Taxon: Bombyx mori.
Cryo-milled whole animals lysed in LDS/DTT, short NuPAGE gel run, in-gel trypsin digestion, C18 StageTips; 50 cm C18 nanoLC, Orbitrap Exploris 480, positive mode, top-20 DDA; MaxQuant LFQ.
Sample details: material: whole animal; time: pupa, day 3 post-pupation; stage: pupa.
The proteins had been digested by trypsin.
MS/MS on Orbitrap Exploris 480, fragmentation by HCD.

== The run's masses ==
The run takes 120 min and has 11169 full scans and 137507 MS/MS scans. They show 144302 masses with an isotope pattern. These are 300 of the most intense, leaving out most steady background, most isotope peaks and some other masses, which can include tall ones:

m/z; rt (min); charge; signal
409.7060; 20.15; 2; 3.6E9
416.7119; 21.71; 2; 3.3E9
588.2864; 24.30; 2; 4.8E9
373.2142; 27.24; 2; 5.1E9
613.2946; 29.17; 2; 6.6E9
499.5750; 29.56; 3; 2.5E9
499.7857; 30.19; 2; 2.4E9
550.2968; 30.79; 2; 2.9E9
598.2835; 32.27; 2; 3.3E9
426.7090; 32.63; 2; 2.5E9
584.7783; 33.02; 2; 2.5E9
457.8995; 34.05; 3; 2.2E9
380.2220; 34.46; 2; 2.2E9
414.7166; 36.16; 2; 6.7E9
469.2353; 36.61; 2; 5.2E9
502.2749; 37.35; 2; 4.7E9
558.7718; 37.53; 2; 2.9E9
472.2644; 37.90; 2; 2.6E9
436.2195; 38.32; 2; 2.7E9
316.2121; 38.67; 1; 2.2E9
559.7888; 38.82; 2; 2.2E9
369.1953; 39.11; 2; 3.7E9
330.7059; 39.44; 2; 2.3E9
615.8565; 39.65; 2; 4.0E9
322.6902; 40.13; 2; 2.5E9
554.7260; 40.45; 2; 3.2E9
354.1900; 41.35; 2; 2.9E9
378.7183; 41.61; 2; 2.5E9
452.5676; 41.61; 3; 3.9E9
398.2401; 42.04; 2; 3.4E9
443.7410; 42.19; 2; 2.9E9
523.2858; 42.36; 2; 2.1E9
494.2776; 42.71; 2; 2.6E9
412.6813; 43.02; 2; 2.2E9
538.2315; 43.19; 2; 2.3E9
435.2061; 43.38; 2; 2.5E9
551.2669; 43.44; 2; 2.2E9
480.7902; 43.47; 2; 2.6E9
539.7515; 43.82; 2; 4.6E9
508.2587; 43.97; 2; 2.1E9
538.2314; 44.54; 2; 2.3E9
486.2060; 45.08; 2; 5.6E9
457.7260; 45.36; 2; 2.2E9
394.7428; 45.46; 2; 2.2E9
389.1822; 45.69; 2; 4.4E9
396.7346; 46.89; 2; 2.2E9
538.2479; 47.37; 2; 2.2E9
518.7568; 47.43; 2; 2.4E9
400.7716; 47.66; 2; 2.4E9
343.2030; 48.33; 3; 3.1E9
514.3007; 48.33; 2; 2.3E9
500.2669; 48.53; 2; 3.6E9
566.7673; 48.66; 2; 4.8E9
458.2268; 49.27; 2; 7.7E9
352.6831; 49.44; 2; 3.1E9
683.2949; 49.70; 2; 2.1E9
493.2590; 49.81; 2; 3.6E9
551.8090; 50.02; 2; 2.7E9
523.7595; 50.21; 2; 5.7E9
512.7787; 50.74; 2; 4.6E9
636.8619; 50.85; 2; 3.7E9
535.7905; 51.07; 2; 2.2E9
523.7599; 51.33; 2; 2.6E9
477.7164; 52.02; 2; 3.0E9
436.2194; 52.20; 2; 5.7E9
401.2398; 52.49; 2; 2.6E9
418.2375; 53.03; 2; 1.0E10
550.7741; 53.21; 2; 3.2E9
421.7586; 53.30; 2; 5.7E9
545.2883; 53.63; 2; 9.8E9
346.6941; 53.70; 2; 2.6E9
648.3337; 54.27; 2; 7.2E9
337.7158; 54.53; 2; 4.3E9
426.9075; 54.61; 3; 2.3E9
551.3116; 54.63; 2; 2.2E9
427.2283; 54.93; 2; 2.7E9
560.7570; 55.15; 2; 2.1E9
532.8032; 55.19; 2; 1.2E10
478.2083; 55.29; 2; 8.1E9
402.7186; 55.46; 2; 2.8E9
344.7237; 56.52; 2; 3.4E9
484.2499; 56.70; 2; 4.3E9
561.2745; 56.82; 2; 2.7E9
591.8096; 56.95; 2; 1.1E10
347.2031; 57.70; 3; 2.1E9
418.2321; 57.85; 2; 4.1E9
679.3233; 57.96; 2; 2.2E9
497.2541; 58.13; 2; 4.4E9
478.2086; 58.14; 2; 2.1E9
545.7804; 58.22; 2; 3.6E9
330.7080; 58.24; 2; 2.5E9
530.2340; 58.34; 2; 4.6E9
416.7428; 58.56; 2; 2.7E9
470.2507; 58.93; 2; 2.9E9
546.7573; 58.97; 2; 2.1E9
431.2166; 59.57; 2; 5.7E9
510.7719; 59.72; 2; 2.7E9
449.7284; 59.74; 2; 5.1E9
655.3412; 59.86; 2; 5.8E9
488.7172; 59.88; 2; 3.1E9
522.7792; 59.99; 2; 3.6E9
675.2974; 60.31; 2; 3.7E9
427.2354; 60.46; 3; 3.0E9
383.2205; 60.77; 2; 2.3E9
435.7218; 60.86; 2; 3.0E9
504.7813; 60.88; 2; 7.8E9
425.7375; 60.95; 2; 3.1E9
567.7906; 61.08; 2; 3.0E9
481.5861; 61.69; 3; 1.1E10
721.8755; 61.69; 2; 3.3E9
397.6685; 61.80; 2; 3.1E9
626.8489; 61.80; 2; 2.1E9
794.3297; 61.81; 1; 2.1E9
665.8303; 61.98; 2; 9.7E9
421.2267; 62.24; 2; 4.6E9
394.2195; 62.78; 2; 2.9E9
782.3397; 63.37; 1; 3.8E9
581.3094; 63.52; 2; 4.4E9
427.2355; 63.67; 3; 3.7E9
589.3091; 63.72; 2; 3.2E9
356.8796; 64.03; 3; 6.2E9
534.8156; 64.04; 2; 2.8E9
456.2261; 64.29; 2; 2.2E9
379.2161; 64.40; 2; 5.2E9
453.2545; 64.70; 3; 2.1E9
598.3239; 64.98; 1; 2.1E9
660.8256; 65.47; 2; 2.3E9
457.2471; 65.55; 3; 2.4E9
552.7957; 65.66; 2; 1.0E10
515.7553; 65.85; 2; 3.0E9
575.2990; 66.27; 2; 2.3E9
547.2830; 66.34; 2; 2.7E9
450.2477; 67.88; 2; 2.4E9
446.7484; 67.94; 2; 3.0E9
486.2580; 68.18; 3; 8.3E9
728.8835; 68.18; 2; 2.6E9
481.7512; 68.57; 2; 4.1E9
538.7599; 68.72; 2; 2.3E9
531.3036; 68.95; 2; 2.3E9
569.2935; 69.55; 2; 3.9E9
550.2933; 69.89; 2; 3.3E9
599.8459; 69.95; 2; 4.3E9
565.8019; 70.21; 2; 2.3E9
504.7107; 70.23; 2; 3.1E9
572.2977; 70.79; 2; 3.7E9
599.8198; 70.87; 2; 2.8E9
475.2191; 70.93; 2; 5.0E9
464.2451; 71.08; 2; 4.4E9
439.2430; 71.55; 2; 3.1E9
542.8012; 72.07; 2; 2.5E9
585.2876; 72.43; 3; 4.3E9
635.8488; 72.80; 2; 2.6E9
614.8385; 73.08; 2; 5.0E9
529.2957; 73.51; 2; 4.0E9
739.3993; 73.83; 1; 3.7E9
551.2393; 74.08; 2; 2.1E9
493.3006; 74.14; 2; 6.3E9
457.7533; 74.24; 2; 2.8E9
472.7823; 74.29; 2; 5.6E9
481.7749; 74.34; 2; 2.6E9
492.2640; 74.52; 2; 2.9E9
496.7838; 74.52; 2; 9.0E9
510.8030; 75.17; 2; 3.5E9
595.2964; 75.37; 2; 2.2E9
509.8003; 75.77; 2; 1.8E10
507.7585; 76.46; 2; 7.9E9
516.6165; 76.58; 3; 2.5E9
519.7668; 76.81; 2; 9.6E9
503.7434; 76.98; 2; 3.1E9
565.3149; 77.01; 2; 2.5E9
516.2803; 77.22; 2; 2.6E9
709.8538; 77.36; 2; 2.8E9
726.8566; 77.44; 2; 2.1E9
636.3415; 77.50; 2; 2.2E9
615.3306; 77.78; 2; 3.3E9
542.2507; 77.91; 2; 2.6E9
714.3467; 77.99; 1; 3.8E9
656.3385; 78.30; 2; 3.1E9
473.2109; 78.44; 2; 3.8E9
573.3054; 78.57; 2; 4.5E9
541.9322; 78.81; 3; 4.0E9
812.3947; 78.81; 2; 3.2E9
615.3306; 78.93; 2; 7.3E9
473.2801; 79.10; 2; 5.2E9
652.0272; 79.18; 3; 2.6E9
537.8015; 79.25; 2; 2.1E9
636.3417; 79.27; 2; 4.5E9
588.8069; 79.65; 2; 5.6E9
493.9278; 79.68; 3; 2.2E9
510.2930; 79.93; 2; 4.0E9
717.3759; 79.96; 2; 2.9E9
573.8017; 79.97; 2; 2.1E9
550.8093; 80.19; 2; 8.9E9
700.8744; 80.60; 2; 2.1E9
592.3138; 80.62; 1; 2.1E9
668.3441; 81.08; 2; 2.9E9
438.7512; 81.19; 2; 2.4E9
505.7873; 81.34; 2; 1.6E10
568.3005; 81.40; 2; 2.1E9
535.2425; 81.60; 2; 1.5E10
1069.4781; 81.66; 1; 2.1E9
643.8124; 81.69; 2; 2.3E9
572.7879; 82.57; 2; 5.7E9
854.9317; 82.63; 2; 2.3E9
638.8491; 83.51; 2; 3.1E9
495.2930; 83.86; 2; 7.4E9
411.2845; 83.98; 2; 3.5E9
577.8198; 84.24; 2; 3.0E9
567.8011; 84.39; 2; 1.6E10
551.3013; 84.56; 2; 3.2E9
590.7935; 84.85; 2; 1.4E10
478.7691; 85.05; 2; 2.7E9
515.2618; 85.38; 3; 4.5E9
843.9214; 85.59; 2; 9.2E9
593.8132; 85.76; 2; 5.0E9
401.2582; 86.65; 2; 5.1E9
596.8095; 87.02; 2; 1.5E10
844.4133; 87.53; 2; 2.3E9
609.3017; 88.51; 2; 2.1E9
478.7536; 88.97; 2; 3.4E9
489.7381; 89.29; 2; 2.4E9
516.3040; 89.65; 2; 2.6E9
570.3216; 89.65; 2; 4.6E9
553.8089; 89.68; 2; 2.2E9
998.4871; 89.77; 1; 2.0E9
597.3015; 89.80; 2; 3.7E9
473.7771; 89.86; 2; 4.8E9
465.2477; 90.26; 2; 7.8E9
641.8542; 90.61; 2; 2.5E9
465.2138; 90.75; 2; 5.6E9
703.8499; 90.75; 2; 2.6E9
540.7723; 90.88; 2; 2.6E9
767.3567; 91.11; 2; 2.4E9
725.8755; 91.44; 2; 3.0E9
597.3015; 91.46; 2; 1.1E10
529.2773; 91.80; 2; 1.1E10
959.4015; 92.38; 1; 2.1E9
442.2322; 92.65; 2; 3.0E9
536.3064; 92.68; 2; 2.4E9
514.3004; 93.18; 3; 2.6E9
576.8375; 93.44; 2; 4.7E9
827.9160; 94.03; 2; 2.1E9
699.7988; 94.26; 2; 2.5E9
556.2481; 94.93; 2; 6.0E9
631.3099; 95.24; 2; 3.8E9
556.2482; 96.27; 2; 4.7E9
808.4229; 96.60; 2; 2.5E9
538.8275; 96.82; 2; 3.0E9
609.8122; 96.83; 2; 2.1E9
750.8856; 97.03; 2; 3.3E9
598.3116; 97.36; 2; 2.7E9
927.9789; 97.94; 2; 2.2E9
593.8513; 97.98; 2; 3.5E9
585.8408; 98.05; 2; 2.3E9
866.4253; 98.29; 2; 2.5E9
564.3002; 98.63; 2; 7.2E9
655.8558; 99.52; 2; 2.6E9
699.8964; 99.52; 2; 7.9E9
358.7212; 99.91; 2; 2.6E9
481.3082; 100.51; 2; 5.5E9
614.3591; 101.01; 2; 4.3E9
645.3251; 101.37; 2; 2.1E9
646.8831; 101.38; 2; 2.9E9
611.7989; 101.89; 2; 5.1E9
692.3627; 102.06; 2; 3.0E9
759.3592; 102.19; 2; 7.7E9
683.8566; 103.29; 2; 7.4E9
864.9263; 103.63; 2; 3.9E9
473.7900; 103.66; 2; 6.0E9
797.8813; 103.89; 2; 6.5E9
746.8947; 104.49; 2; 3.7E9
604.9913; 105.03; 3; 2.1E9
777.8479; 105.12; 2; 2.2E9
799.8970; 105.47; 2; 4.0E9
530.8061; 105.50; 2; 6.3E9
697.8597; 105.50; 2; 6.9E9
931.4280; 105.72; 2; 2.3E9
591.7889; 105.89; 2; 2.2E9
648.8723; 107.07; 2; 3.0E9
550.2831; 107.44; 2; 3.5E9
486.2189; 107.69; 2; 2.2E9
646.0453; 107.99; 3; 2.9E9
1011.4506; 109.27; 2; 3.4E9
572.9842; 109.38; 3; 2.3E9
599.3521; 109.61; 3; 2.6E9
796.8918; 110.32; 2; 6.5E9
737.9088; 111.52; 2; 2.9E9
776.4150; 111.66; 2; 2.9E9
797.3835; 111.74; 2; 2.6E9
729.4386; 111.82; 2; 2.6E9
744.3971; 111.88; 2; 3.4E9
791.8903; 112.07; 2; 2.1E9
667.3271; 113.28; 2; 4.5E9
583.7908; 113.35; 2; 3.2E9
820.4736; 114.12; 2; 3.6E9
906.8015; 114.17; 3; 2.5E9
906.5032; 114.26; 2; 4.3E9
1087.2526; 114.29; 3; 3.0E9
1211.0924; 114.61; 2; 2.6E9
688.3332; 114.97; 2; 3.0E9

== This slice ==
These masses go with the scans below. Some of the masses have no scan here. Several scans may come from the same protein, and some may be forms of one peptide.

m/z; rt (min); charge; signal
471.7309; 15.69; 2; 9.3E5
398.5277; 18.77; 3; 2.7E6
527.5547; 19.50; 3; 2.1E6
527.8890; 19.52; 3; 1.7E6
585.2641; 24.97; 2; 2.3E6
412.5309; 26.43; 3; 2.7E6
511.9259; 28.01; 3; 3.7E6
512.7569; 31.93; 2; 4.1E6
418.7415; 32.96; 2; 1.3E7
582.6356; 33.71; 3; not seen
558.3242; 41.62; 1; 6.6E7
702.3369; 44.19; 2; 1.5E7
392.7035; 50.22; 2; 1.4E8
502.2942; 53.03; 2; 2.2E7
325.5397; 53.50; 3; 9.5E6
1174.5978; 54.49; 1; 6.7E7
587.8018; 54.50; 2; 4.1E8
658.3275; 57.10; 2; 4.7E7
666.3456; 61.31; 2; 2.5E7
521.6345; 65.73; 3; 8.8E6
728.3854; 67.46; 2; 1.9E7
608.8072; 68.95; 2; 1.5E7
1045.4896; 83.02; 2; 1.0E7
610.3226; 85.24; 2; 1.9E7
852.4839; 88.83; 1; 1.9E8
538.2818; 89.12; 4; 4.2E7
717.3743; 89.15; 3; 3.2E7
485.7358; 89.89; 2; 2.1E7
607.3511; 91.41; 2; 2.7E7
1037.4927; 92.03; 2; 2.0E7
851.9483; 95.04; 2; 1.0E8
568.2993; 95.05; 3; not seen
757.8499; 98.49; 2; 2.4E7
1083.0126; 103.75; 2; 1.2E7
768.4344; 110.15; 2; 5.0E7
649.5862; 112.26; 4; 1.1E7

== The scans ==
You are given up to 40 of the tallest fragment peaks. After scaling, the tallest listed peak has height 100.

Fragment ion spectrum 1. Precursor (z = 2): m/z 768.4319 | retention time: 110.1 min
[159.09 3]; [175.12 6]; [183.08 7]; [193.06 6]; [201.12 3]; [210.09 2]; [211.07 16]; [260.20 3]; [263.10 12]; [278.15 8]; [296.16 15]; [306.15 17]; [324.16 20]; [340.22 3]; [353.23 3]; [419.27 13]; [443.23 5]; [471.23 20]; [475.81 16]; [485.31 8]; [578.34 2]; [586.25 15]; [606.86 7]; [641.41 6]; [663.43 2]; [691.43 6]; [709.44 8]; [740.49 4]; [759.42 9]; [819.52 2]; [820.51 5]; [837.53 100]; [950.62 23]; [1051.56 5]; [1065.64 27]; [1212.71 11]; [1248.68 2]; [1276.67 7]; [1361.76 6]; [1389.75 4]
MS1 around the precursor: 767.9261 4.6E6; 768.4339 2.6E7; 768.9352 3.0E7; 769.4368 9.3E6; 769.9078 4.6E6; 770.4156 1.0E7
Candidates:
1. RFSPTMLLEALTR with an M+1 precursor: toss-up, 50%
2. RPRPRRAAPAAC(+57.02)R with an M+1 precursor: long shot, 15%
The fragments do not clearly separate these candidates.
Source protein: Exuperantia (692812, Q2F6A0), if the peptide is right
Identified fragments (top candidate):
175.12  y1
759.42  parent-NH3++

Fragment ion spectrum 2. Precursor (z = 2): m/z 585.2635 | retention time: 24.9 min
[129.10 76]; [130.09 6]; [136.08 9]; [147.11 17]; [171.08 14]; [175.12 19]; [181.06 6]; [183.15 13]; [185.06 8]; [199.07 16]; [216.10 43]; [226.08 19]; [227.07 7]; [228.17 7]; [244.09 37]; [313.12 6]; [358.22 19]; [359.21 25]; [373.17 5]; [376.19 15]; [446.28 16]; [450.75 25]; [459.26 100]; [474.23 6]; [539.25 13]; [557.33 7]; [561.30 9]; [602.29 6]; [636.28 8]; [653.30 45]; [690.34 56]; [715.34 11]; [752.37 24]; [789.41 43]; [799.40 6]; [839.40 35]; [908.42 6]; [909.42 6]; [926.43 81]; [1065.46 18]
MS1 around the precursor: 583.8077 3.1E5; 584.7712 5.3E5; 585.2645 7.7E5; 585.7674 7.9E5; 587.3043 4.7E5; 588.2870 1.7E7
Candidates:
1. NESSVNYSNR: near certain, 99%
Source protein: Zinc finger protein on ecdysone puffs (A0A8R2APL5)
Identified fragments:
136.08  immonium Y
175.12  y1
216.10  a2
226.08  b2-H2O
227.07  b2-NH3
244.09  b2
313.12  b3-H2O
376.19  y3
539.25  y4
636.28  y5-NH3
653.30  y5
752.37  y6
839.40  y7
908.42  y8-H2O
909.42  y8-NH3
926.43  y8

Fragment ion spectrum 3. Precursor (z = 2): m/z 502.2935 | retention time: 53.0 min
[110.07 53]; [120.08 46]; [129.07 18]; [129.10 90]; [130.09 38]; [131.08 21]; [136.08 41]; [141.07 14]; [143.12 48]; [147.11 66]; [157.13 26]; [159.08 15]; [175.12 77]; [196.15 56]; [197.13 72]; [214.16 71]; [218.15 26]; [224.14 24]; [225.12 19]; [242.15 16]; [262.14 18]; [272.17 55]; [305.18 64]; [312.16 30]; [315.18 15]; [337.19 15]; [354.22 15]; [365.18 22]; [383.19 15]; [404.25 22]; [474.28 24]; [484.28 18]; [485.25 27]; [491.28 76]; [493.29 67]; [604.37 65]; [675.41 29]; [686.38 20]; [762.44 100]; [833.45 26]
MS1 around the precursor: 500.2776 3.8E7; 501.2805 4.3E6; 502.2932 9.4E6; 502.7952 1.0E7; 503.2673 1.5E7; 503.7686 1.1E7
Candidates:
1. QLSALSVSAK: near certain, 99%
Source protein: Exuperantia (692812, Q2F6A0)
Identified fragments:
129.10  y1-H2O
130.09  y1-NH3
131.08  int SA-CO
141.07  int SA-H2O
147.11  y1
159.08  int SA
214.16  a2
218.15  y2
224.14  b2-H2O
225.12  b2-NH3
242.15  b2
305.18  y3
312.16  b3-NH3
383.19  b4-NH3
404.25  y4
491.28  y5
493.29  parent-H2O++
604.37  y6
675.41  y7
762.44  y8

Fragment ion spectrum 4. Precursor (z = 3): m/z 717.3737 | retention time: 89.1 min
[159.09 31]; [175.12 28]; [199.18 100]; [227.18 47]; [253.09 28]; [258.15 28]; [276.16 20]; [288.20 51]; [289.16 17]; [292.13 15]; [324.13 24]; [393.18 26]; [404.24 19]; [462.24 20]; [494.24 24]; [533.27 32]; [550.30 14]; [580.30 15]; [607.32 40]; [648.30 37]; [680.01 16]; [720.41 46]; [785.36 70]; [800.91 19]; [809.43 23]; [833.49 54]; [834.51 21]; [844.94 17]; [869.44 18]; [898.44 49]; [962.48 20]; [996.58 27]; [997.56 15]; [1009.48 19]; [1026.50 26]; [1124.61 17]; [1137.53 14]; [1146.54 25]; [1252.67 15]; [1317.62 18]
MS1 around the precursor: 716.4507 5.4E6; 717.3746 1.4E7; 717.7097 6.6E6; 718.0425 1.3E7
Candidates:
1. LLADHGLLYQQLHDAWEK: near certain, 99%
Source protein: Exuperantia (692812, Q2F6A0)
Identified fragments:
159.09  immonium W
199.18  a2
227.18  b2
253.09  int DH
258.15  y2-H2O
276.16  y2
292.13  int YQ
324.13  int ADH
393.18  y6++
462.24  y3
494.24  int QLHD
533.27  y4
550.30  b5
607.32  b6
648.30  y5
720.41  b7
785.36  y6
800.91  y13++
809.43  b14++
833.49  b8
844.94  b15++
869.44  y14++
898.44  y7
962.48  y16++
1009.48  y8-NH3
1026.50  y8
1124.61  b10
1137.53  y9-NH3
1252.67  b11
1317.62  y10

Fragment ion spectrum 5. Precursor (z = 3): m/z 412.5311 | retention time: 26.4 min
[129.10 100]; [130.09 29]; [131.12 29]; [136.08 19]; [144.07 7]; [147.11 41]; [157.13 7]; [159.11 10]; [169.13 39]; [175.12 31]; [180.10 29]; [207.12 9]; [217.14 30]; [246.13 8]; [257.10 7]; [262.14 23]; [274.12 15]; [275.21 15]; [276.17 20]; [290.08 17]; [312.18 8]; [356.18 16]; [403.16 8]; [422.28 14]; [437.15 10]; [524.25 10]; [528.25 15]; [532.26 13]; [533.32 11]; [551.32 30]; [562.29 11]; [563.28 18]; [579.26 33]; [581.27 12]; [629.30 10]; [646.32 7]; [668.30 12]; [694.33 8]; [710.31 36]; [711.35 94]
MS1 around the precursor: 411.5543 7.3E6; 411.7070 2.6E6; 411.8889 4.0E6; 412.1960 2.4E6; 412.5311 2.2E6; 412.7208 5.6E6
Candidates: unassigned

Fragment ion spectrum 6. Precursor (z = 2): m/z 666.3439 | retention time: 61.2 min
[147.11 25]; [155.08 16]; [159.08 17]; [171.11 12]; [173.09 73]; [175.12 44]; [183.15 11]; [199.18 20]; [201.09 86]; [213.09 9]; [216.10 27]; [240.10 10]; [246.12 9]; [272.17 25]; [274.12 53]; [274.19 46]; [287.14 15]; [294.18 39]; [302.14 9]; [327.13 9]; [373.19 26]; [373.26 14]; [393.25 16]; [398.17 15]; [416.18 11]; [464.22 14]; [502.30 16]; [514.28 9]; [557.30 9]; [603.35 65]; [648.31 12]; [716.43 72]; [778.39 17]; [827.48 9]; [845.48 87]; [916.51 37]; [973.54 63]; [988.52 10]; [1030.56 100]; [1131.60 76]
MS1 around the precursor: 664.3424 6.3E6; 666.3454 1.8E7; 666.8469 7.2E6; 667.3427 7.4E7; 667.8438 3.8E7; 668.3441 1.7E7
Candidates:
1. AETGGAELTEVVR: near certain, 99%
Source protein: Zinc finger protein on ecdysone puffs (A0A8R2APL5)
Identified fragments:
159.08  int TG
173.09  a2
175.12  y1
201.09  b2
216.10  int TGG
274.19  y2
287.14  int TGGA
302.14  b3
373.26  y3
398.17  b5-H2O
416.18  b5
502.30  y4
557.30  y11-H2O++
603.35  y5
716.43  y6
845.48  y7
916.51  y8
973.54  y9
1030.56  y10
1131.60  y11

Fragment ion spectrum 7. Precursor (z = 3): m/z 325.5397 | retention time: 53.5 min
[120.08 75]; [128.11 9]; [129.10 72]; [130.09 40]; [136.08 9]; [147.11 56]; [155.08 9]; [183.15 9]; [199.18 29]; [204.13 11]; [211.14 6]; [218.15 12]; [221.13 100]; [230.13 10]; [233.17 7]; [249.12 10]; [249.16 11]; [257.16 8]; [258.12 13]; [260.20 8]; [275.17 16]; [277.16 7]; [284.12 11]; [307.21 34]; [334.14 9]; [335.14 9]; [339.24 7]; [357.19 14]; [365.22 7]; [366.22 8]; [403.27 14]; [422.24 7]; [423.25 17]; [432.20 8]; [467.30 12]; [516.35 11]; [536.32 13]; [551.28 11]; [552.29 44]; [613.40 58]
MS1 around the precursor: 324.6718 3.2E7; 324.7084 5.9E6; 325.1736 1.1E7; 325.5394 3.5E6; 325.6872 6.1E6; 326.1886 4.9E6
Candidates:
1. ITFPLKQK: near certain, 99%
Source protein: Heat shock protein 25.4 (100141506, B0ZT34)
Identified fragments:
120.08  immonium F
129.10  y1-H2O
130.09  y1-NH3
147.11  y1
257.16  y2-H2O
275.17  y2
307.21  y5++
339.24  int PLK
403.27  y3
467.30  int PLKQ
516.35  y4
613.40  y5

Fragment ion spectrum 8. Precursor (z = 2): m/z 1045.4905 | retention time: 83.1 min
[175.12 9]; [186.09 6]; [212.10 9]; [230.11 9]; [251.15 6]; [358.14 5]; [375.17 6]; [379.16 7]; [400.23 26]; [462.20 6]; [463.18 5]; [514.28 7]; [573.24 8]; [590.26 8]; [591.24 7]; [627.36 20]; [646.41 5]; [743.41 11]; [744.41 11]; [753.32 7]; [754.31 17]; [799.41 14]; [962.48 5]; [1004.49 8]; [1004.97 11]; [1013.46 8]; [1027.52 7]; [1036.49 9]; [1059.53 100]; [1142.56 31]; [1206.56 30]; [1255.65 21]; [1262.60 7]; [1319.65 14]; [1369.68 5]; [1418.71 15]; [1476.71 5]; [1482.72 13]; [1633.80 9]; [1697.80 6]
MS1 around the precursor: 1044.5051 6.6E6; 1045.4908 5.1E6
Candidates:
1. QTYSQYIM(+15.99)PYGDLNPGAR: near certain, 99%
Source protein: Exuperantia (692812, Q2F6A0)
Identified fragments:
175.12  y1
212.10  b2-H2O
230.11  b2
375.17  b3-H2O
379.16  int YSQ
400.23  y4
462.20  b4-H2O
463.18  b4-NH3
590.26  b5-H2O
591.24  b5-NH3
627.36  y6
753.32  b6-H2O
754.31  b6-NH3
799.41  y8
962.48  y9
1036.49  parent-H2O++
1059.53  y10
1142.56  y11-CH4SO
1206.56  y11
1255.65  y12-CH4SO
1319.65  y12
1418.71  y13-CH4SO
1482.72  y13
1633.80  y15-CH4SO
1697.80  y15

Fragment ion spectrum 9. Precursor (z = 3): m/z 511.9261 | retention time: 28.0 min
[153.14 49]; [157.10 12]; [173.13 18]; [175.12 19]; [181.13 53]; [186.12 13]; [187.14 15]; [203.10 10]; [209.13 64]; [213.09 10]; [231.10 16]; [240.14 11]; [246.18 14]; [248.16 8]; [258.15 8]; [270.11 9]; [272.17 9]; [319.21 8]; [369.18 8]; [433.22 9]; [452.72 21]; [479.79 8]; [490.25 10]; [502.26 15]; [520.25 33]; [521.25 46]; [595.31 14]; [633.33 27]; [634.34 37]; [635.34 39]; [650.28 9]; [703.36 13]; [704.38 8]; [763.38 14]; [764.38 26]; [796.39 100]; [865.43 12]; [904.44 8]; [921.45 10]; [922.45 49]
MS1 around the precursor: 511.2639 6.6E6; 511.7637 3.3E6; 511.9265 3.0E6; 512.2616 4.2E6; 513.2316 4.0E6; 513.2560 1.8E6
Candidates:
1. GKEEKEETIDEVK: very likely, 90%
Source protein: Zinc finger protein on ecdysone puffs (A0A8R2APL5)
Identified fragments:
186.12  b2
246.18  y2
490.25  y4
704.38  y6

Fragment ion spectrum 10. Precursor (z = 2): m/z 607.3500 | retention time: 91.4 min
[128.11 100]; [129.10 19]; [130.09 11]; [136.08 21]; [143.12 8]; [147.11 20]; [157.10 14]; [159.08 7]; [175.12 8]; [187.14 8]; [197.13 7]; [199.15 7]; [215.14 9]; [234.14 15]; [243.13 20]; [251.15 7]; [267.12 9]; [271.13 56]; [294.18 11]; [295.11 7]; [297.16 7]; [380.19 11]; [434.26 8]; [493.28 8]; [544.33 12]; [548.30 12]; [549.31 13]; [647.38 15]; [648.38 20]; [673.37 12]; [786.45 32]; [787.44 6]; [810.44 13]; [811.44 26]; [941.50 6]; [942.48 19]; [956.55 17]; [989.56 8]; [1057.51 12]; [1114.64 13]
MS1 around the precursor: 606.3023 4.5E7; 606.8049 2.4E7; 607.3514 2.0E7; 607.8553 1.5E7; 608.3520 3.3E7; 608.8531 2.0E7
Candidates:
1. VGTGILEHLFK: near certain, 99%
Source protein: ADP-ribosyl cyclase/cyclic ADP-ribose hydrolase (A0A8R2LYM6)
Identified fragments:
129.10  a2
130.09  y1-NH3
147.11  y1
157.10  b2
294.18  y2
297.16  b4-H2O
380.19  int LEH
493.28  int ILEH
544.33  y4
549.31  y10-NH3++
673.37  y5
786.45  y6
956.55  y8
1114.64  y10

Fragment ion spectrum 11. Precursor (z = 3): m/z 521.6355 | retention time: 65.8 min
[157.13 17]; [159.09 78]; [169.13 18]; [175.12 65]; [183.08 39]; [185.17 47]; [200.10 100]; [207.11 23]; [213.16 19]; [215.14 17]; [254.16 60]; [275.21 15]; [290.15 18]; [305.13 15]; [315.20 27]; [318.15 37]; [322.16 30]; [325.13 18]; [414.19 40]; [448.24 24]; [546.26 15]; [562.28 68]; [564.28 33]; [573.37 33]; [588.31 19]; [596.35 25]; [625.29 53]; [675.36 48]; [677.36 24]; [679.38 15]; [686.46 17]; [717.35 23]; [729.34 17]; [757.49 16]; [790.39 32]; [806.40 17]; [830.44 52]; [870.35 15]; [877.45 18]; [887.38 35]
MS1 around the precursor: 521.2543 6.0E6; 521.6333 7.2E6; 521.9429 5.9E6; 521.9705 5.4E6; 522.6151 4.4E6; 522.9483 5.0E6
Candidates:
1. PVHTELEALANLKK: near certain, 99%
Source protein: Exuperantia (692812, Q2F6A0)
Identified fragments:
169.13  a2
275.21  y2
546.26  b5-H2O
564.28  b5
573.37  y5
588.31  b11++
677.36  b6
686.46  y6
757.49  y7
806.40  b7
877.45  b8

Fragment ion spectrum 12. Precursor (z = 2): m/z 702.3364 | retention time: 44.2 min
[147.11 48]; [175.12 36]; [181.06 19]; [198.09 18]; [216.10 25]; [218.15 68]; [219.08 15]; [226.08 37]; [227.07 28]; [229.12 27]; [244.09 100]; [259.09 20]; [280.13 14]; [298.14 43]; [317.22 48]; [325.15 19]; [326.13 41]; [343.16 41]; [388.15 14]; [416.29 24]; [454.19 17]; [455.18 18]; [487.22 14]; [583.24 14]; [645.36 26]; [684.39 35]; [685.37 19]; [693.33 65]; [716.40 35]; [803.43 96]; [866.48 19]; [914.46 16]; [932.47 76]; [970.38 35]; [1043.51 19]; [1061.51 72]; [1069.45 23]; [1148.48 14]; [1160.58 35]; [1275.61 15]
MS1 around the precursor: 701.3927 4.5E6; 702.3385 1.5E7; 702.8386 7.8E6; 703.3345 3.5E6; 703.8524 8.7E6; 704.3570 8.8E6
Candidates:
1. QDVEESANDVVAK: near certain, 99%
Source protein: Zinc finger protein on ecdysone puffs (A0A8R2APL5)
Identified fragments:
147.11  y1
216.10  a2
218.15  y2
226.08  b2-H2O
227.07  b2-NH3
229.12  int VE
244.09  b2
259.09  int EE
317.22  y3
325.15  b3-H2O
326.13  b3-NH3
343.16  b3
388.15  int SAND
416.29  y4
454.19  b4-H2O
455.18  b4-NH3
583.24  b5-H2O
645.36  y6
693.33  parent-H2O++
716.40  y7
803.43  y8
914.46  y9-H2O
932.47  y9
970.38  b9-H2O
1043.51  y10-H2O
1061.51  y10
1069.45  b10-H2O
1160.58  y11
1275.61  y12

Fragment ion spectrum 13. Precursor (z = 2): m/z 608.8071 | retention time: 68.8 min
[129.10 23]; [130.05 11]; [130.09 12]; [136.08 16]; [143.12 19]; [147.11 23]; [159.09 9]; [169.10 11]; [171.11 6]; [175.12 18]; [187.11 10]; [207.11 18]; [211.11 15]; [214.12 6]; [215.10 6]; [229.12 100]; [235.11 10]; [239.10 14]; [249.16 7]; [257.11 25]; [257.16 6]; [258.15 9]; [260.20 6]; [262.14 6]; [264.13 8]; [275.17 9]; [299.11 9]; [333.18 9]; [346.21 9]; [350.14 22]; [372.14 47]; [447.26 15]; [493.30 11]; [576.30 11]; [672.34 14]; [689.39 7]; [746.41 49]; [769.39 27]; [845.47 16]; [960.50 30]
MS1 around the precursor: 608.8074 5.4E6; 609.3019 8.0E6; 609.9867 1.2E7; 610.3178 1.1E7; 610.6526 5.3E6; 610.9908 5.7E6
Candidates:
1. (+42.01)-DVDVGLETAQK: very likely, 85%
Source protein: Heat shock protein 25.4 (100141506, B0ZT34)
Identified fragments:
129.10  y1-H2O
130.05  a1
130.09  y1-NH3
143.12  int GL-CO
147.11  y1
171.11  int GL
187.11  int VD-CO
215.10  int VD
229.12  a2
239.10  b2-H2O
257.11  b2
257.16  y2-H2O
258.15  y2-NH3
275.17  y2
346.21  y3
372.14  b3
447.26  y4
576.30  y5
689.39  y6
746.41  y7
845.47  y8
960.50  y9

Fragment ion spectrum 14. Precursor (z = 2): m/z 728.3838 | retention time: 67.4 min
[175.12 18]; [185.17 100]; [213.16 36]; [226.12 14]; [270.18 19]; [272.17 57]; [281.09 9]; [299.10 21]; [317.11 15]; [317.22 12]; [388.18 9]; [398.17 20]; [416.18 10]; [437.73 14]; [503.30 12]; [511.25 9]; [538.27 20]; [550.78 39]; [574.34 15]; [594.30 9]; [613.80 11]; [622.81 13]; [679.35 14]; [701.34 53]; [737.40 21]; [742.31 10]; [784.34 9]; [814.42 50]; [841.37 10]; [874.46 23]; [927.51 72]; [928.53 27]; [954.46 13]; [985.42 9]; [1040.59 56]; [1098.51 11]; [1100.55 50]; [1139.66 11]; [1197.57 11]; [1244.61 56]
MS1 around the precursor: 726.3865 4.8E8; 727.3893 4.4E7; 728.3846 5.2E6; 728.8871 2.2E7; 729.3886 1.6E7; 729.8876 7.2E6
Candidates:
1. GDGSVILIYHEPR: near certain, 99%
Source protein: Exuperantia (692812, Q2F6A0)
Identified fragments:
175.12  y1
272.17  y2
299.10  b4-H2O
317.11  b4
388.18  a5
398.17  b5-H2O
416.18  b5
511.25  b6-H2O
538.27  y4
701.34  y5
814.42  y6
927.51  y7
1040.59  y8
1139.66  y9
Looks chimeric with: VIGSPEHYAWGIK, 2+, precursor 728.88. Ions: b2 213.16, b3 270.18, y3 317.22, y4 503.30, y5 574.34, y6 737.40, y7 874.46, y9 1100.55, b11 1197.57, y11 1244.61

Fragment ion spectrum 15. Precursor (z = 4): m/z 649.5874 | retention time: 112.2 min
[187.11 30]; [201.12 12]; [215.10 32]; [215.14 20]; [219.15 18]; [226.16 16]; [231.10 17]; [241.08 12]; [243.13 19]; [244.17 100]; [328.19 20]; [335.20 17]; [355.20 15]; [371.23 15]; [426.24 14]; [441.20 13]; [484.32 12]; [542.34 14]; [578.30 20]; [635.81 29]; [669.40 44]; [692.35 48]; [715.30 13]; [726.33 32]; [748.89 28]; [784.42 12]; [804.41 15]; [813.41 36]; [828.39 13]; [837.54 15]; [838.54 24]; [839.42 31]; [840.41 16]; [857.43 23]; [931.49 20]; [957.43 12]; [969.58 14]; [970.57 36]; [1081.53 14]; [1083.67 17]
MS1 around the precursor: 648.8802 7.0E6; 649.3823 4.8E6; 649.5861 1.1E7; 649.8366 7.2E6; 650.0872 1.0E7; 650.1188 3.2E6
Candidates:
1. EEDIKELIEILDSHFDPAKEPK: near certain, 99%
Source protein: Exuperantia (692812, Q2F6A0)
Identified fragments:
187.11  y3++
215.14  int EL-CO
226.16  y2-H2O
231.10  a2
241.08  b2-H2O
243.13  int EL
244.17  y2
335.20  y6++
355.20  y3-H2O
371.23  int IKE
426.24  int PAKE
484.32  int IKEL
578.30  y10++
635.81  y11++
669.40  y6
692.35  y12++
726.33  b6-H2O
748.89  y13++
784.42  y7
804.41  y14-H2O++
813.41  y14++
839.42  b7-H2O
840.41  b7-NH3
857.43  b7
931.49  y8
1081.53  b9-H2O

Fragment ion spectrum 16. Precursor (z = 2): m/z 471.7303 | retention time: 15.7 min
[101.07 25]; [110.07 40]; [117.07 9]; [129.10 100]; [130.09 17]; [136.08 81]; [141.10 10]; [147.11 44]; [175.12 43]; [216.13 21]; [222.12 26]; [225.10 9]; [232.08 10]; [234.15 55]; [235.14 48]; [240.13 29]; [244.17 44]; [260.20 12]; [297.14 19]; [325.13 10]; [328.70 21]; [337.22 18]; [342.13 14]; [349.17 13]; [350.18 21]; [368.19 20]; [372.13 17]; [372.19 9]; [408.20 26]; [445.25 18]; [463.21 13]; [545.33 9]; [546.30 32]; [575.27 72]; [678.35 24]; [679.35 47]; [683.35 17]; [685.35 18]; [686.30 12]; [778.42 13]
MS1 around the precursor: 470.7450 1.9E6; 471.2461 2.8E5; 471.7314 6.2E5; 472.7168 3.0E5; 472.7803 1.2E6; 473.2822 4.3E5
Candidates:
1. (-17.03)-QKQPEDSK: near certain, 99%
Source protein: Heat shock protein 25.4 (100141506, B0ZT34)
Identified fragments:
101.07  immonium Q
129.10  y1-H2O
130.09  y1-NH3
147.11  y1
216.13  y2-H2O
222.12  b2-H2O
234.15  y2
240.13  b2
342.13  int PED
349.17  y3
350.18  b3-H2O
368.19  b3
575.27  y5
686.30  y6-NH3

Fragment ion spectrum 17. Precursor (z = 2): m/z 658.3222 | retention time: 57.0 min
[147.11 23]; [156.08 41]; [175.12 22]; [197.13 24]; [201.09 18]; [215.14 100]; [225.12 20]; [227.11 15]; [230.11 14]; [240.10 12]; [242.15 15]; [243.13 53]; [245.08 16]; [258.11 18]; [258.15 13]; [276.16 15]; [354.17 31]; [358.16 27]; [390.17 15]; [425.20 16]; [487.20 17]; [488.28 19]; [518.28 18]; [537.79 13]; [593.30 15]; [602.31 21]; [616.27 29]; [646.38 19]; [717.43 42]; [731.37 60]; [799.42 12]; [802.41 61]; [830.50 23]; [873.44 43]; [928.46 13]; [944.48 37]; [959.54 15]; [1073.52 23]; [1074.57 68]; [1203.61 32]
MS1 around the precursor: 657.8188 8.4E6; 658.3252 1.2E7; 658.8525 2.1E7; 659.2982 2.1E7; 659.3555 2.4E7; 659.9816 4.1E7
Candidates:
1. ELEAAAGADLAER: very likely, 90%
Source protein: Zinc finger protein on ecdysone puffs (A0A8R2APL5)
Identified fragments:
175.12  y1
201.09  int EA
215.14  a2
225.12  b2-H2O
243.13  b2
354.17  b3-H2O
425.20  b4-H2O
488.28  y4
731.37  y7
802.41  y8
873.44  y9
944.48  y10
1073.52  y11

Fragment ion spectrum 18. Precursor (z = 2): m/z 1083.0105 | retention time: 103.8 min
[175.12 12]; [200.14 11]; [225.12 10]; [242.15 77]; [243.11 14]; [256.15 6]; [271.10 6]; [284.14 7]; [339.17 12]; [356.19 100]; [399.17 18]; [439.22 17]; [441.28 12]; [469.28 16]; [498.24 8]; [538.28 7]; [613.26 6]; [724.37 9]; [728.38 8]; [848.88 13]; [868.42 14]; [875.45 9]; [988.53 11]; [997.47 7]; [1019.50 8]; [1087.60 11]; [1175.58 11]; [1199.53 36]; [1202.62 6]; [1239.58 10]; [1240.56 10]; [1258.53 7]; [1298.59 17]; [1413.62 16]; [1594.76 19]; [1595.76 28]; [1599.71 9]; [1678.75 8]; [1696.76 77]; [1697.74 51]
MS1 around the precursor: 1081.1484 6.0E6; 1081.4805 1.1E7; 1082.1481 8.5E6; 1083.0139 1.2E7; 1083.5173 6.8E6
Candidates:
1. IQNLPWDVN(+0.98)SEGSWVYEK: very likely, 95%
Source protein: Heat shock protein 25.4 (100141506, B0ZT34)
Identified fragments:
225.12  b2-NH3
242.15  b2
243.11  int QN
256.15  int PW-CO
284.14  int PW
339.17  b3-NH3
356.19  b3
399.17  int PWD
439.22  y3
441.28  a4
469.28  b4
498.24  int PWDV
538.28  y4
613.26  int PWDVN(+0.98)
724.37  y5
848.88  y14++
868.42  y7
997.47  y8
1199.53  y10
1298.59  y11
1413.62  y12
1599.71  y13
1678.75  y14-H2O
1696.76  y14

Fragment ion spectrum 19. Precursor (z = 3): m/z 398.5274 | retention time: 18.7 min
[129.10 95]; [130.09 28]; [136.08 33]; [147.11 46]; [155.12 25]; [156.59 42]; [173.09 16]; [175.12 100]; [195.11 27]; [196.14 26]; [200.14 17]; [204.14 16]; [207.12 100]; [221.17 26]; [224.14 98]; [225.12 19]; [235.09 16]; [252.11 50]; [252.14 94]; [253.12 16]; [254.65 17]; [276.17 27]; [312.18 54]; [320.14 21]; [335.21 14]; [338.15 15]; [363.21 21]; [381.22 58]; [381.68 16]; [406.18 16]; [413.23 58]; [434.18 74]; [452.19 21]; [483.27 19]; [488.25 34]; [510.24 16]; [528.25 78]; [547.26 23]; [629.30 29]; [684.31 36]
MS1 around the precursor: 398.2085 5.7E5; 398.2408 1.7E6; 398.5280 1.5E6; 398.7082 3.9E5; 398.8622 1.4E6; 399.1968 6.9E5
Candidates:
1. EAHNLTDTHR: near certain, 99%
Source protein: Zinc finger protein on ecdysone puffs (A0A8R2APL5)
Identified fragments:
156.59  y2++
173.09  a2
175.12  y1
207.12  y3++
252.11  int HN
312.18  y2
320.14  b3-H2O
338.15  b3
413.23  y3
434.18  b4-H2O
452.19  b4
488.25  y8-H2O++
510.24  y4-H2O
528.25  y4
547.26  b5-H2O
629.30  y5

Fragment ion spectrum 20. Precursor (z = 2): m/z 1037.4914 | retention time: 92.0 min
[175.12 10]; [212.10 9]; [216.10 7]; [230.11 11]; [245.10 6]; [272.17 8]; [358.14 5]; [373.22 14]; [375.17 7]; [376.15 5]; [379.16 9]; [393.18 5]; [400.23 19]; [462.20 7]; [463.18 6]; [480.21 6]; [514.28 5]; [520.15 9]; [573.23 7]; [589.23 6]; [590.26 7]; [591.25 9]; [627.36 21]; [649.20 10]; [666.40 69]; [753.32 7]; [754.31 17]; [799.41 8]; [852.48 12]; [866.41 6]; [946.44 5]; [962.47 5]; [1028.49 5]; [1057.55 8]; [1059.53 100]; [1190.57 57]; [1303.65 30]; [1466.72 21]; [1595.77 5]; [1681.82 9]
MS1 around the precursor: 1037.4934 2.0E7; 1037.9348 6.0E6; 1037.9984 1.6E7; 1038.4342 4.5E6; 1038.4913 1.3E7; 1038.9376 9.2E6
Relative to scan 8, the neutral mass is about 16.00 Da lighter. Recurring here: scan 8's b2, y1, y4, y6, y8, y9 and y10. Moved by the same mass: that scan's y11 to 1190.57, y12 to 1303.65, y13 to 1466.72, y15 to 1681.82.
Candidates:
1. QTYSQYIMPYGDLNPGAR: near certain, 99%
Source protein: Exuperantia (692812, Q2F6A0)
Identified fragments:
175.12  y1
212.10  b2-H2O
216.10  int SQ
230.11  b2
375.17  b3-H2O
376.15  b3-NH3
379.16  int YSQ
393.18  b3
400.23  y4
462.20  b4-H2O
463.18  b4-NH3
480.21  b4
514.28  y5
590.26  b5-H2O
591.25  b5-NH3
627.36  y6
753.32  b6-H2O
754.31  b6-NH3
799.41  y8
866.41  b7-H2O
962.47  y9
1028.49  parent-H2O++
1059.53  y10
1190.57  y11
1303.65  y12
1466.72  y13
1681.82  y15

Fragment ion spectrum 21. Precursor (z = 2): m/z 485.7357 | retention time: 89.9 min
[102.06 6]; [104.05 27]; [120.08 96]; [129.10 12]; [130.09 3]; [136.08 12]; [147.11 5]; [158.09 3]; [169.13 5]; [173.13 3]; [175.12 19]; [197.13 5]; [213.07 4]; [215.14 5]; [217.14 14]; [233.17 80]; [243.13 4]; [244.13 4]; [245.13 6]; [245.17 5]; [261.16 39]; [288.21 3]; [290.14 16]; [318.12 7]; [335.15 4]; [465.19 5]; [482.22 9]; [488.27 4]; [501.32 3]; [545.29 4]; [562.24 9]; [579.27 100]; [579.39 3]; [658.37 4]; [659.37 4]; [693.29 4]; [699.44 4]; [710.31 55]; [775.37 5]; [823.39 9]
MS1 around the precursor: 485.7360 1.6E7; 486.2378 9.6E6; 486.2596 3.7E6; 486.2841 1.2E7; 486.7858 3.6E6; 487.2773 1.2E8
Candidates:
1. FLMPFC(+57.02)R: near certain, 99%
Source protein: Zinc finger protein on ecdysone puffs (A0A8R2APL5)
Identified fragments:
104.05  immonium M
120.08  immonium F
158.09  y1-NH3
175.12  y1
217.14  int LM-CO
233.17  a2
245.13  int LM
261.16  b2
290.14  y4++
318.12  y2-NH3
335.15  y2
465.19  y3-NH3
482.22  y3
579.27  y4
693.29  y5-NH3
710.31  y5
823.39  y6

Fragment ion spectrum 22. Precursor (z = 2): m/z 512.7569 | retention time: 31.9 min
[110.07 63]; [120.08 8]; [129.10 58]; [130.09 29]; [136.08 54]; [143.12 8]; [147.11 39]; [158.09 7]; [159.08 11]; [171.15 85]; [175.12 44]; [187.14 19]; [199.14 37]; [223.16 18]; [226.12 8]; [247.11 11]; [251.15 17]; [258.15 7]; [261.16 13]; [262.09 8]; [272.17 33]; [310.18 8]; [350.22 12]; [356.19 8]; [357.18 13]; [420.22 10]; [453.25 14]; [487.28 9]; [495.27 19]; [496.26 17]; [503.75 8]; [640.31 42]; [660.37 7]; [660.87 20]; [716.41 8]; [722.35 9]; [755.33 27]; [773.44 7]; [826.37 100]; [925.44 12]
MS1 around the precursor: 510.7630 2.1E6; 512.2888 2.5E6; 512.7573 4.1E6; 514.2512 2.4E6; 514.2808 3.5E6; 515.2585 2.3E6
Candidates:
1. VVADGYSASR: near certain, 99%
Source protein: ADP-ribosyl cyclase/cyclic ADP-ribose hydrolase (A0A8R2LYM6)
Identified fragments:
136.08  immonium Y
158.09  y1-NH3
159.08  int SA
171.15  a2
175.12  y1
199.14  b2
420.22  y4
503.75  parent-H2O++
640.31  y6
755.33  y7
826.37  y8
925.44  y9

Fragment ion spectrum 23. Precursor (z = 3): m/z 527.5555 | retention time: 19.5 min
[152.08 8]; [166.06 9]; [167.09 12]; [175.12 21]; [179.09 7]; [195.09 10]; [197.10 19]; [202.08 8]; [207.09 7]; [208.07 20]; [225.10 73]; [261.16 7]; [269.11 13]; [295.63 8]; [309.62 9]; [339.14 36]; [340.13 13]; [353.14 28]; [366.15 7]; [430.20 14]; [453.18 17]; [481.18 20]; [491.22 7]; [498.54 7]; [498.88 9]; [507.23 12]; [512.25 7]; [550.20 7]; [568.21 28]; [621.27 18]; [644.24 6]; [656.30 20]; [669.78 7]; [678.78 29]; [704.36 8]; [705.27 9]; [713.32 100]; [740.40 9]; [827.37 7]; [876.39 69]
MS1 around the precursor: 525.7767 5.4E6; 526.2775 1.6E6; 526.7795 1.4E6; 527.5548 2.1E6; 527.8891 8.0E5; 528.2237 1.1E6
Candidates:
1. SHDGGGGHYGGSYSSR: near certain, 99%
Source protein: Zinc finger protein on ecdysone puffs (A0A8R2APL5)
Identified fragments:
167.09  int GH-CO
175.12  y1
195.09  int GH
197.10  a2
202.08  int GGS
207.09  b2-H2O
225.10  b2
340.13  b3
353.14  b8++
498.54  y15+++
498.88  y15+++ M+1
507.23  y9++
512.25  y4
550.20  b7-H2O
568.21  b7
621.27  y13++
656.30  y6
669.78  y14-H2O++
678.78  y14++
705.27  b8
713.32  y7
876.39  y8

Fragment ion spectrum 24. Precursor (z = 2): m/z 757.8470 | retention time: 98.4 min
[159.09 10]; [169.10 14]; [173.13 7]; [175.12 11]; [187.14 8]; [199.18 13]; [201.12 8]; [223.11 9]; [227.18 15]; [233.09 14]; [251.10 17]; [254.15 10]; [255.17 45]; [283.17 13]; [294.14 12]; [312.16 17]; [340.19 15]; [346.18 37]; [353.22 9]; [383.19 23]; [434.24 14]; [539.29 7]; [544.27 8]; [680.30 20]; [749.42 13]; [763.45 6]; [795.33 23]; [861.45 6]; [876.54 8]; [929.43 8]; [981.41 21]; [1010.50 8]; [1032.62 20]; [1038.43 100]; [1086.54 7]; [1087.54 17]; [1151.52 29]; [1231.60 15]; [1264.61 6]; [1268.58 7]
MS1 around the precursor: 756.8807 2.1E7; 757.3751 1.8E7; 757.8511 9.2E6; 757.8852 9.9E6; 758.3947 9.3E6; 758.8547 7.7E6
Candidates:
1. YSLIGWDMDTTGR: very likely, 90%
Source protein: Exuperantia (692812, Q2F6A0)
Identified fragments:
159.09  immonium W
173.13  int SL-CO
175.12  y1
199.18  int LI-CO
201.12  int SL
223.11  a2
227.18  int LI
233.09  b2-H2O
251.10  b2
346.18  b3-H2O
434.24  y4
680.30  y6
795.33  y7
981.41  y8
1038.43  y9
1151.52  y10
1264.61  y11

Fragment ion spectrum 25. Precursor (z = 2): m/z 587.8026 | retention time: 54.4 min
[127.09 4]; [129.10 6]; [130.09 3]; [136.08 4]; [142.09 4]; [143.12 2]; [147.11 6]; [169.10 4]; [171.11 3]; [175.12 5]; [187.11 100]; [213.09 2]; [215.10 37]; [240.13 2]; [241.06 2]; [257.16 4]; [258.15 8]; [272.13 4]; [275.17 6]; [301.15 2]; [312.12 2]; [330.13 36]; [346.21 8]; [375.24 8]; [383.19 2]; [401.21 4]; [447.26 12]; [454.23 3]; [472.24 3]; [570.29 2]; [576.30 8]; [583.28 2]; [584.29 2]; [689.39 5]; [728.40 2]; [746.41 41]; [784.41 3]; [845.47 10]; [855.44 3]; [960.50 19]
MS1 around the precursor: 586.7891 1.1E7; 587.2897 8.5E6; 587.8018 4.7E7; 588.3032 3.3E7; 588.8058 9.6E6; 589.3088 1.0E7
Compared with scan 13, the neutral mass is about 42.01 Da lighter. Recurring here: that scan's y2, y3, y4, y5, y6, y7, y8 and y9. Shifted by that mass: that scan's b2 to 215.10, b3 to 330.13.
Candidates:
1. DVDVGLETAQK: near certain, 99%
Source protein: Heat shock protein 25.4 (100141506, B0ZT34)
Identified fragments:
129.10  y1-H2O
130.09  y1-NH3
143.12  int GL-CO
147.11  y1
171.11  int GL
187.11  a2
215.10  b2
257.16  y2-H2O
258.15  y2-NH3
272.13  int DVG
275.17  y2
301.15  int TAQ
312.12  b3-H2O
330.13  b3
346.21  y3
401.21  int GLET
447.26  y4
472.24  y9-NH3++
576.30  y5
689.39  y6
728.40  y7-H2O
746.41  y7
845.47  y8
960.50  y9

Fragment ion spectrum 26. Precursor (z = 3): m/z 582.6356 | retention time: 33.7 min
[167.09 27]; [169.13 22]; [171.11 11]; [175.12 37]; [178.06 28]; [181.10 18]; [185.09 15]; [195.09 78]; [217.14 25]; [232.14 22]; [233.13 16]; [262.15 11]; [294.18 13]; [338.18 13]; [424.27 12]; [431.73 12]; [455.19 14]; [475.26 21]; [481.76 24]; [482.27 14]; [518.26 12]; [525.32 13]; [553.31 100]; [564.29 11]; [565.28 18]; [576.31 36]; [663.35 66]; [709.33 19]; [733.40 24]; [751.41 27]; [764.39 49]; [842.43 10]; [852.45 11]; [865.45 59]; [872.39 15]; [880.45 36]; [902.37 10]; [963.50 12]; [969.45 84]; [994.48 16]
Candidates:
1. RPVAEPTETTSTNVSR with an M+1 precursor: near certain, 99%
Source protein: Heat shock protein 25.4 (100141506, B0ZT34)
Identified fragments:
171.11  int VA
175.12  y1
262.15  y2
424.27  b4
431.73  b8-H2O++
475.26  y4
525.32  a5
553.31  b5
576.31  y5
663.35  y6
733.40  b7-H2O
751.41  b7
764.39  y7
865.45  y8
880.45  b8
963.50  b9-H2O
994.48  y9

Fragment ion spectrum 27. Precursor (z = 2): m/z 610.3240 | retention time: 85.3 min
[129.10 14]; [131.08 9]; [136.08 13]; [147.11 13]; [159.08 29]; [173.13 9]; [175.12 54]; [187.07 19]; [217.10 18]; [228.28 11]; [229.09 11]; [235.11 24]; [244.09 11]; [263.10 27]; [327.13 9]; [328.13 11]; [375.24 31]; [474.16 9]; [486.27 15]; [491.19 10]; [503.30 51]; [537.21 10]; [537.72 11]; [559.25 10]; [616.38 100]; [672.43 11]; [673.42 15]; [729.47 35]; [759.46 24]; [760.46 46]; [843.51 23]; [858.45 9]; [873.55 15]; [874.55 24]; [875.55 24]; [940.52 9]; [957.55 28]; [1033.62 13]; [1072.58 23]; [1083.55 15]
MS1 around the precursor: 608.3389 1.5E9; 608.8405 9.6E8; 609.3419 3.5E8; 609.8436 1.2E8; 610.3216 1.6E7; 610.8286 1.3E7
Candidates:
1. FDNNLLQSIR: near certain, 99%
Source protein: ADP-ribosyl cyclase/cyclic ADP-ribose hydrolase (A0A8R2LYM6)
Identified fragments:
175.12  y1
229.09  int NN
235.11  a2
263.10  b2
375.24  y3
474.16  b4-NH3
486.27  y4-NH3
491.19  b4
503.30  y4
616.38  y5
729.47  y6
843.51  y7
940.52  y8-NH3
957.55  y8
1072.58  y9

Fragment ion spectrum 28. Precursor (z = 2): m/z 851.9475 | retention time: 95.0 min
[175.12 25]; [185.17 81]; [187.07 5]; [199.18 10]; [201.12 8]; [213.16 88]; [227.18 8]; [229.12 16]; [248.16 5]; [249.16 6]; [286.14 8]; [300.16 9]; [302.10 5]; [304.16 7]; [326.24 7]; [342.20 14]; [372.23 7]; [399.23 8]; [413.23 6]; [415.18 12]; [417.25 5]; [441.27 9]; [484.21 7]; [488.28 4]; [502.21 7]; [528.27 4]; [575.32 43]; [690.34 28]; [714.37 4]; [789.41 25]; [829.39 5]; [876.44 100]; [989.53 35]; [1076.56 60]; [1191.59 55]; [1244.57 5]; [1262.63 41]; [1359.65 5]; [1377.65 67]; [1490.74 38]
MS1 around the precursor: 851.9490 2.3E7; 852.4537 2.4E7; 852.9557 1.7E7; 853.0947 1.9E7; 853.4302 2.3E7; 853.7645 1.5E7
Candidates:
1. VLLDADSLSVDSAIER: near certain, 99%
Source protein: Exuperantia (692812, Q2F6A0)
Identified fragments:
175.12  y1
185.17  a2
187.07  int DA
199.18  int LL-CO
201.12  int SL
213.16  b2
227.18  int LL
229.12  int LD
300.16  int LDA
302.10  int DAD
304.16  y2
326.24  b3
342.20  int LLD
415.18  int LDAD
417.25  y3
441.27  b4
488.28  y4
575.32  y5
690.34  y6
714.37  b7
789.41  y7
876.44  y8
989.53  y9
1076.56  y10
1191.59  y11
1262.63  y12
1359.65  y13-H2O
1377.65  y13
1490.74  y14

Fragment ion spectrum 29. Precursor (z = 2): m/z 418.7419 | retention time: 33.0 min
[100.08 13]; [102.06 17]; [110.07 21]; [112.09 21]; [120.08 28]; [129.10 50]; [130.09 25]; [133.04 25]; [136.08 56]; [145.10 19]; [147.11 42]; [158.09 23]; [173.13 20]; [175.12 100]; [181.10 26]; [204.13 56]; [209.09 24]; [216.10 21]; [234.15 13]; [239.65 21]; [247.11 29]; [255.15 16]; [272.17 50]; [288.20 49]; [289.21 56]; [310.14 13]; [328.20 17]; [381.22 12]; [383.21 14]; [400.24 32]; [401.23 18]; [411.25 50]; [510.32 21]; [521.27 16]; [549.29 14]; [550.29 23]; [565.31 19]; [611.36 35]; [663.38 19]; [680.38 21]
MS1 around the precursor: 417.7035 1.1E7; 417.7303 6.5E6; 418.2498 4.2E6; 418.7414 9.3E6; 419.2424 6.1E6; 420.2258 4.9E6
Candidates:
1. (-17.03)-QPTVRPR: near certain, 98%
Source protein: Exuperantia (692812, Q2F6A0)
Identified fragments:
112.09  immonium R-NH3
158.09  y1-NH3
175.12  y1
181.10  a2
209.09  b2
255.15  y2-NH3
272.17  y2
310.14  b3
411.25  y3-NH3
510.32  y4-NH3
565.31  b5
611.36  y5-NH3

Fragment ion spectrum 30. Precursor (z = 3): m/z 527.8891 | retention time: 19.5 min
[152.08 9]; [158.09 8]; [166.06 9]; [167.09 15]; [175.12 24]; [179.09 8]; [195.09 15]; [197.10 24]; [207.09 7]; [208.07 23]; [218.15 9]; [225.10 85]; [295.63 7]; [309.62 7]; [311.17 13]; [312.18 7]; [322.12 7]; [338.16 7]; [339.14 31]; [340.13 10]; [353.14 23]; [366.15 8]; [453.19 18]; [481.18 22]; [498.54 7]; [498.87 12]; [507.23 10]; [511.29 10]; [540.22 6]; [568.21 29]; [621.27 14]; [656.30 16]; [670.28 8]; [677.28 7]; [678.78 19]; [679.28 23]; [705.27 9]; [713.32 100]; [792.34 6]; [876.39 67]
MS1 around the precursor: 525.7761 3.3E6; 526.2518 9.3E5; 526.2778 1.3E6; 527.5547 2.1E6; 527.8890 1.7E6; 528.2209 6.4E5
Candidates:
1. SHDGGGGHYGGSYSSR with an M+1 precursor: very likely, 90%
Source protein: Zinc finger protein on ecdysone puffs (A0A8R2APL5)
Identified fragments:
158.09  y1-NH3
167.09  int GH-CO
175.12  y1
195.09  int GH
197.10  a2
207.09  b2-H2O
225.10  b2
322.12  b3-H2O
340.13  b3
353.14  b8++
498.54  y15+++
498.87  y15+++ M+1
507.23  y9++
540.22  a7
568.21  b7
621.27  y13++
656.30  y6
670.28  y14-NH3++
677.28  a8
678.78  y14++
679.28  y14++ M+1
705.27  b8
713.32  y7
876.39  y8

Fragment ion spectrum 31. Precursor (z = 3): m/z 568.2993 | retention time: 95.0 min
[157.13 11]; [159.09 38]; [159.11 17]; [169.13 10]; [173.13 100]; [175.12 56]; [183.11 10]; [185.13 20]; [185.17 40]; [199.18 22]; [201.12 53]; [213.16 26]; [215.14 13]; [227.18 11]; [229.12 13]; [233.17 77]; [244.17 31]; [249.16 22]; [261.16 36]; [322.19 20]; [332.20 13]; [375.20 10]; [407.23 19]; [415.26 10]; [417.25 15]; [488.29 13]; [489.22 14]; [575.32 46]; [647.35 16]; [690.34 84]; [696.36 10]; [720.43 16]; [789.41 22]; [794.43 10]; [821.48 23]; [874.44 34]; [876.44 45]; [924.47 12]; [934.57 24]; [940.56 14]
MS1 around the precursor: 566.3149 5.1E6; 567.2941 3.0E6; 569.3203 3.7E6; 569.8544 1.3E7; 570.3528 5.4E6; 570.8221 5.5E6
The same neutral mass as scan 28, in a different charge state and at about the same time. Shared peaks include that scan's b2, y1, y3, y4, y5, y6, y7 and y8.
Candidates:
1. VLLDADSLSVDSAIER: near certain, 99%
Source protein: Exuperantia (692812, Q2F6A0)
Identified fragments:
175.12  y1
185.17  a2
213.16  b2
417.25  y3
488.29  y4
575.32  y5
690.34  y6
696.36  b7-H2O
789.41  y7
876.44  y8

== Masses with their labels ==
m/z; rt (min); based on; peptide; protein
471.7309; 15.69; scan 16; (-17.03)-QKQPEDSK; Heat shock protein 25.4 (B0ZT34)
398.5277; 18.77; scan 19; EAHNLTDTHR; Zinc finger protein on ecdysone puffs (A0A8R2APL5)
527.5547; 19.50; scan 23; SHDGGGGHYGGSYSSR; Zinc finger protein on ecdysone puffs (A0A8R2APL5)
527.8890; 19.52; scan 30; SHDGGGGHYGGSYSSR with an M+1 precursor; Zinc finger protein on ecdysone puffs (A0A8R2APL5)
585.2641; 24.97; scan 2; NESSVNYSNR; Zinc finger protein on ecdysone puffs (A0A8R2APL5)
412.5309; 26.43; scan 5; unlabelled; -
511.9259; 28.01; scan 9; GKEEKEETIDEVK; Zinc finger protein on ecdysone puffs (A0A8R2APL5)
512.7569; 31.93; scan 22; VVADGYSASR; ADP-ribosyl cyclase/cyclic ADP-ribose hydrolase (A0A8R2LYM6)
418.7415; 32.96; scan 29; (-17.03)-QPTVRPR; Exuperantia (Q2F6A0)
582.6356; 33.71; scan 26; RPVAEPTETTSTNVSR with an M+1 precursor; Heat shock protein 25.4 (B0ZT34)
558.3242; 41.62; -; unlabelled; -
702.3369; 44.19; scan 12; QDVEESANDVVAK; Zinc finger protein on ecdysone puffs (A0A8R2APL5)
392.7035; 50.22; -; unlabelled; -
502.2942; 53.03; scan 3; QLSALSVSAK; Exuperantia (Q2F6A0)
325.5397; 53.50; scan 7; ITFPLKQK; Heat shock protein 25.4 (B0ZT34)
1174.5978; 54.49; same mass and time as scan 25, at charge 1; DVDVGLETAQK; Heat shock protein 25.4 (B0ZT34)
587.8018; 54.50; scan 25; DVDVGLETAQK; Heat shock protein 25.4 (B0ZT34)
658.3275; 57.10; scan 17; ELEAAAGADLAER; Zinc finger protein on ecdysone puffs (A0A8R2APL5)
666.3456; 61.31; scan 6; AETGGAELTEVVR; Zinc finger protein on ecdysone puffs (A0A8R2APL5)
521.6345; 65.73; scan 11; PVHTELEALANLKK; Exuperantia (Q2F6A0)
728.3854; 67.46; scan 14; GDGSVILIYHEPR; Exuperantia (Q2F6A0)
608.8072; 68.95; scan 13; (+42.01)-DVDVGLETAQK; Heat shock protein 25.4 (B0ZT34)
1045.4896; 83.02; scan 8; QTYSQYIM(+15.99)PYGDLNPGAR; Exuperantia (Q2F6A0)
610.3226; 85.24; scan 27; FDNNLLQSIR; ADP-ribosyl cyclase/cyclic ADP-ribose hydrolase (A0A8R2LYM6)
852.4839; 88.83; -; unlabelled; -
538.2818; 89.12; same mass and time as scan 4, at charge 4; LLADHGLLYQQLHDAWEK; Exuperantia (Q2F6A0)
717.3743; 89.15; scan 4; LLADHGLLYQQLHDAWEK; Exuperantia (Q2F6A0)
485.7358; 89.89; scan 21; FLMPFC(+57.02)R; Zinc finger protein on ecdysone puffs (A0A8R2APL5)
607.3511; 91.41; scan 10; VGTGILEHLFK; ADP-ribosyl cyclase/cyclic ADP-ribose hydrolase (A0A8R2LYM6)
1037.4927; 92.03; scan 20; QTYSQYIMPYGDLNPGAR; Exuperantia (Q2F6A0)
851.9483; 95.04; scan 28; VLLDADSLSVDSAIER; Exuperantia (Q2F6A0)
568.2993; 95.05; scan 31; VLLDADSLSVDSAIER; Exuperantia (Q2F6A0)
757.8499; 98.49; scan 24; YSLIGWDMDTTGR; Exuperantia (Q2F6A0)
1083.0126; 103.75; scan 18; IQNLPWDVN(+0.98)SEGSWVYEK; Heat shock protein 25.4 (B0ZT34)
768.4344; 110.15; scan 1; RFSPTMLLEALTR with an M+1 precursor (only a guess); Exuperantia (Q2F6A0), if the peptide is right
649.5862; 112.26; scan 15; EEDIKELIEILDSHFDPAKEPK; Exuperantia (Q2F6A0)

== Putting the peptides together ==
- Scans 2, 6, 9, 12, 17, 19, 21, 23 and 30: 8 peptides of Zinc finger protein on ecdysone puffs (A0A8R2APL5). These scans cover residues 80-89, 113-128, 345-357, 373-382, 387-393, 504-516 and 553-578 of its 668 residues.
- Scans 3, 4, 8, 11, 14, 15, 20, 24, 28, 29 and 31: 9 peptides of Exuperantia (692812, Q2F6A0). These scans cover residues 36-48, 64-81, 127-139, 192-207, 249-262, 294-311, 320-351 and 357-363 of its 413 residues. Scan 1 may belong here too.
- Scans 7, 13, 16, 18, 25 and 26: 5 peptides of Heat shock protein 25.4 (100141506, B0ZT34). These scans cover residues 121-138, 143-172 and 185-195 of its 223 residues.
- Scans 10, 22 and 27: 3 peptides of ADP-ribosyl cyclase/cyclic ADP-ribose hydrolase (A0A8R2LYM6). These scans cover residues 454-463, 755-765 and 1169-1178 of its 1315 residues.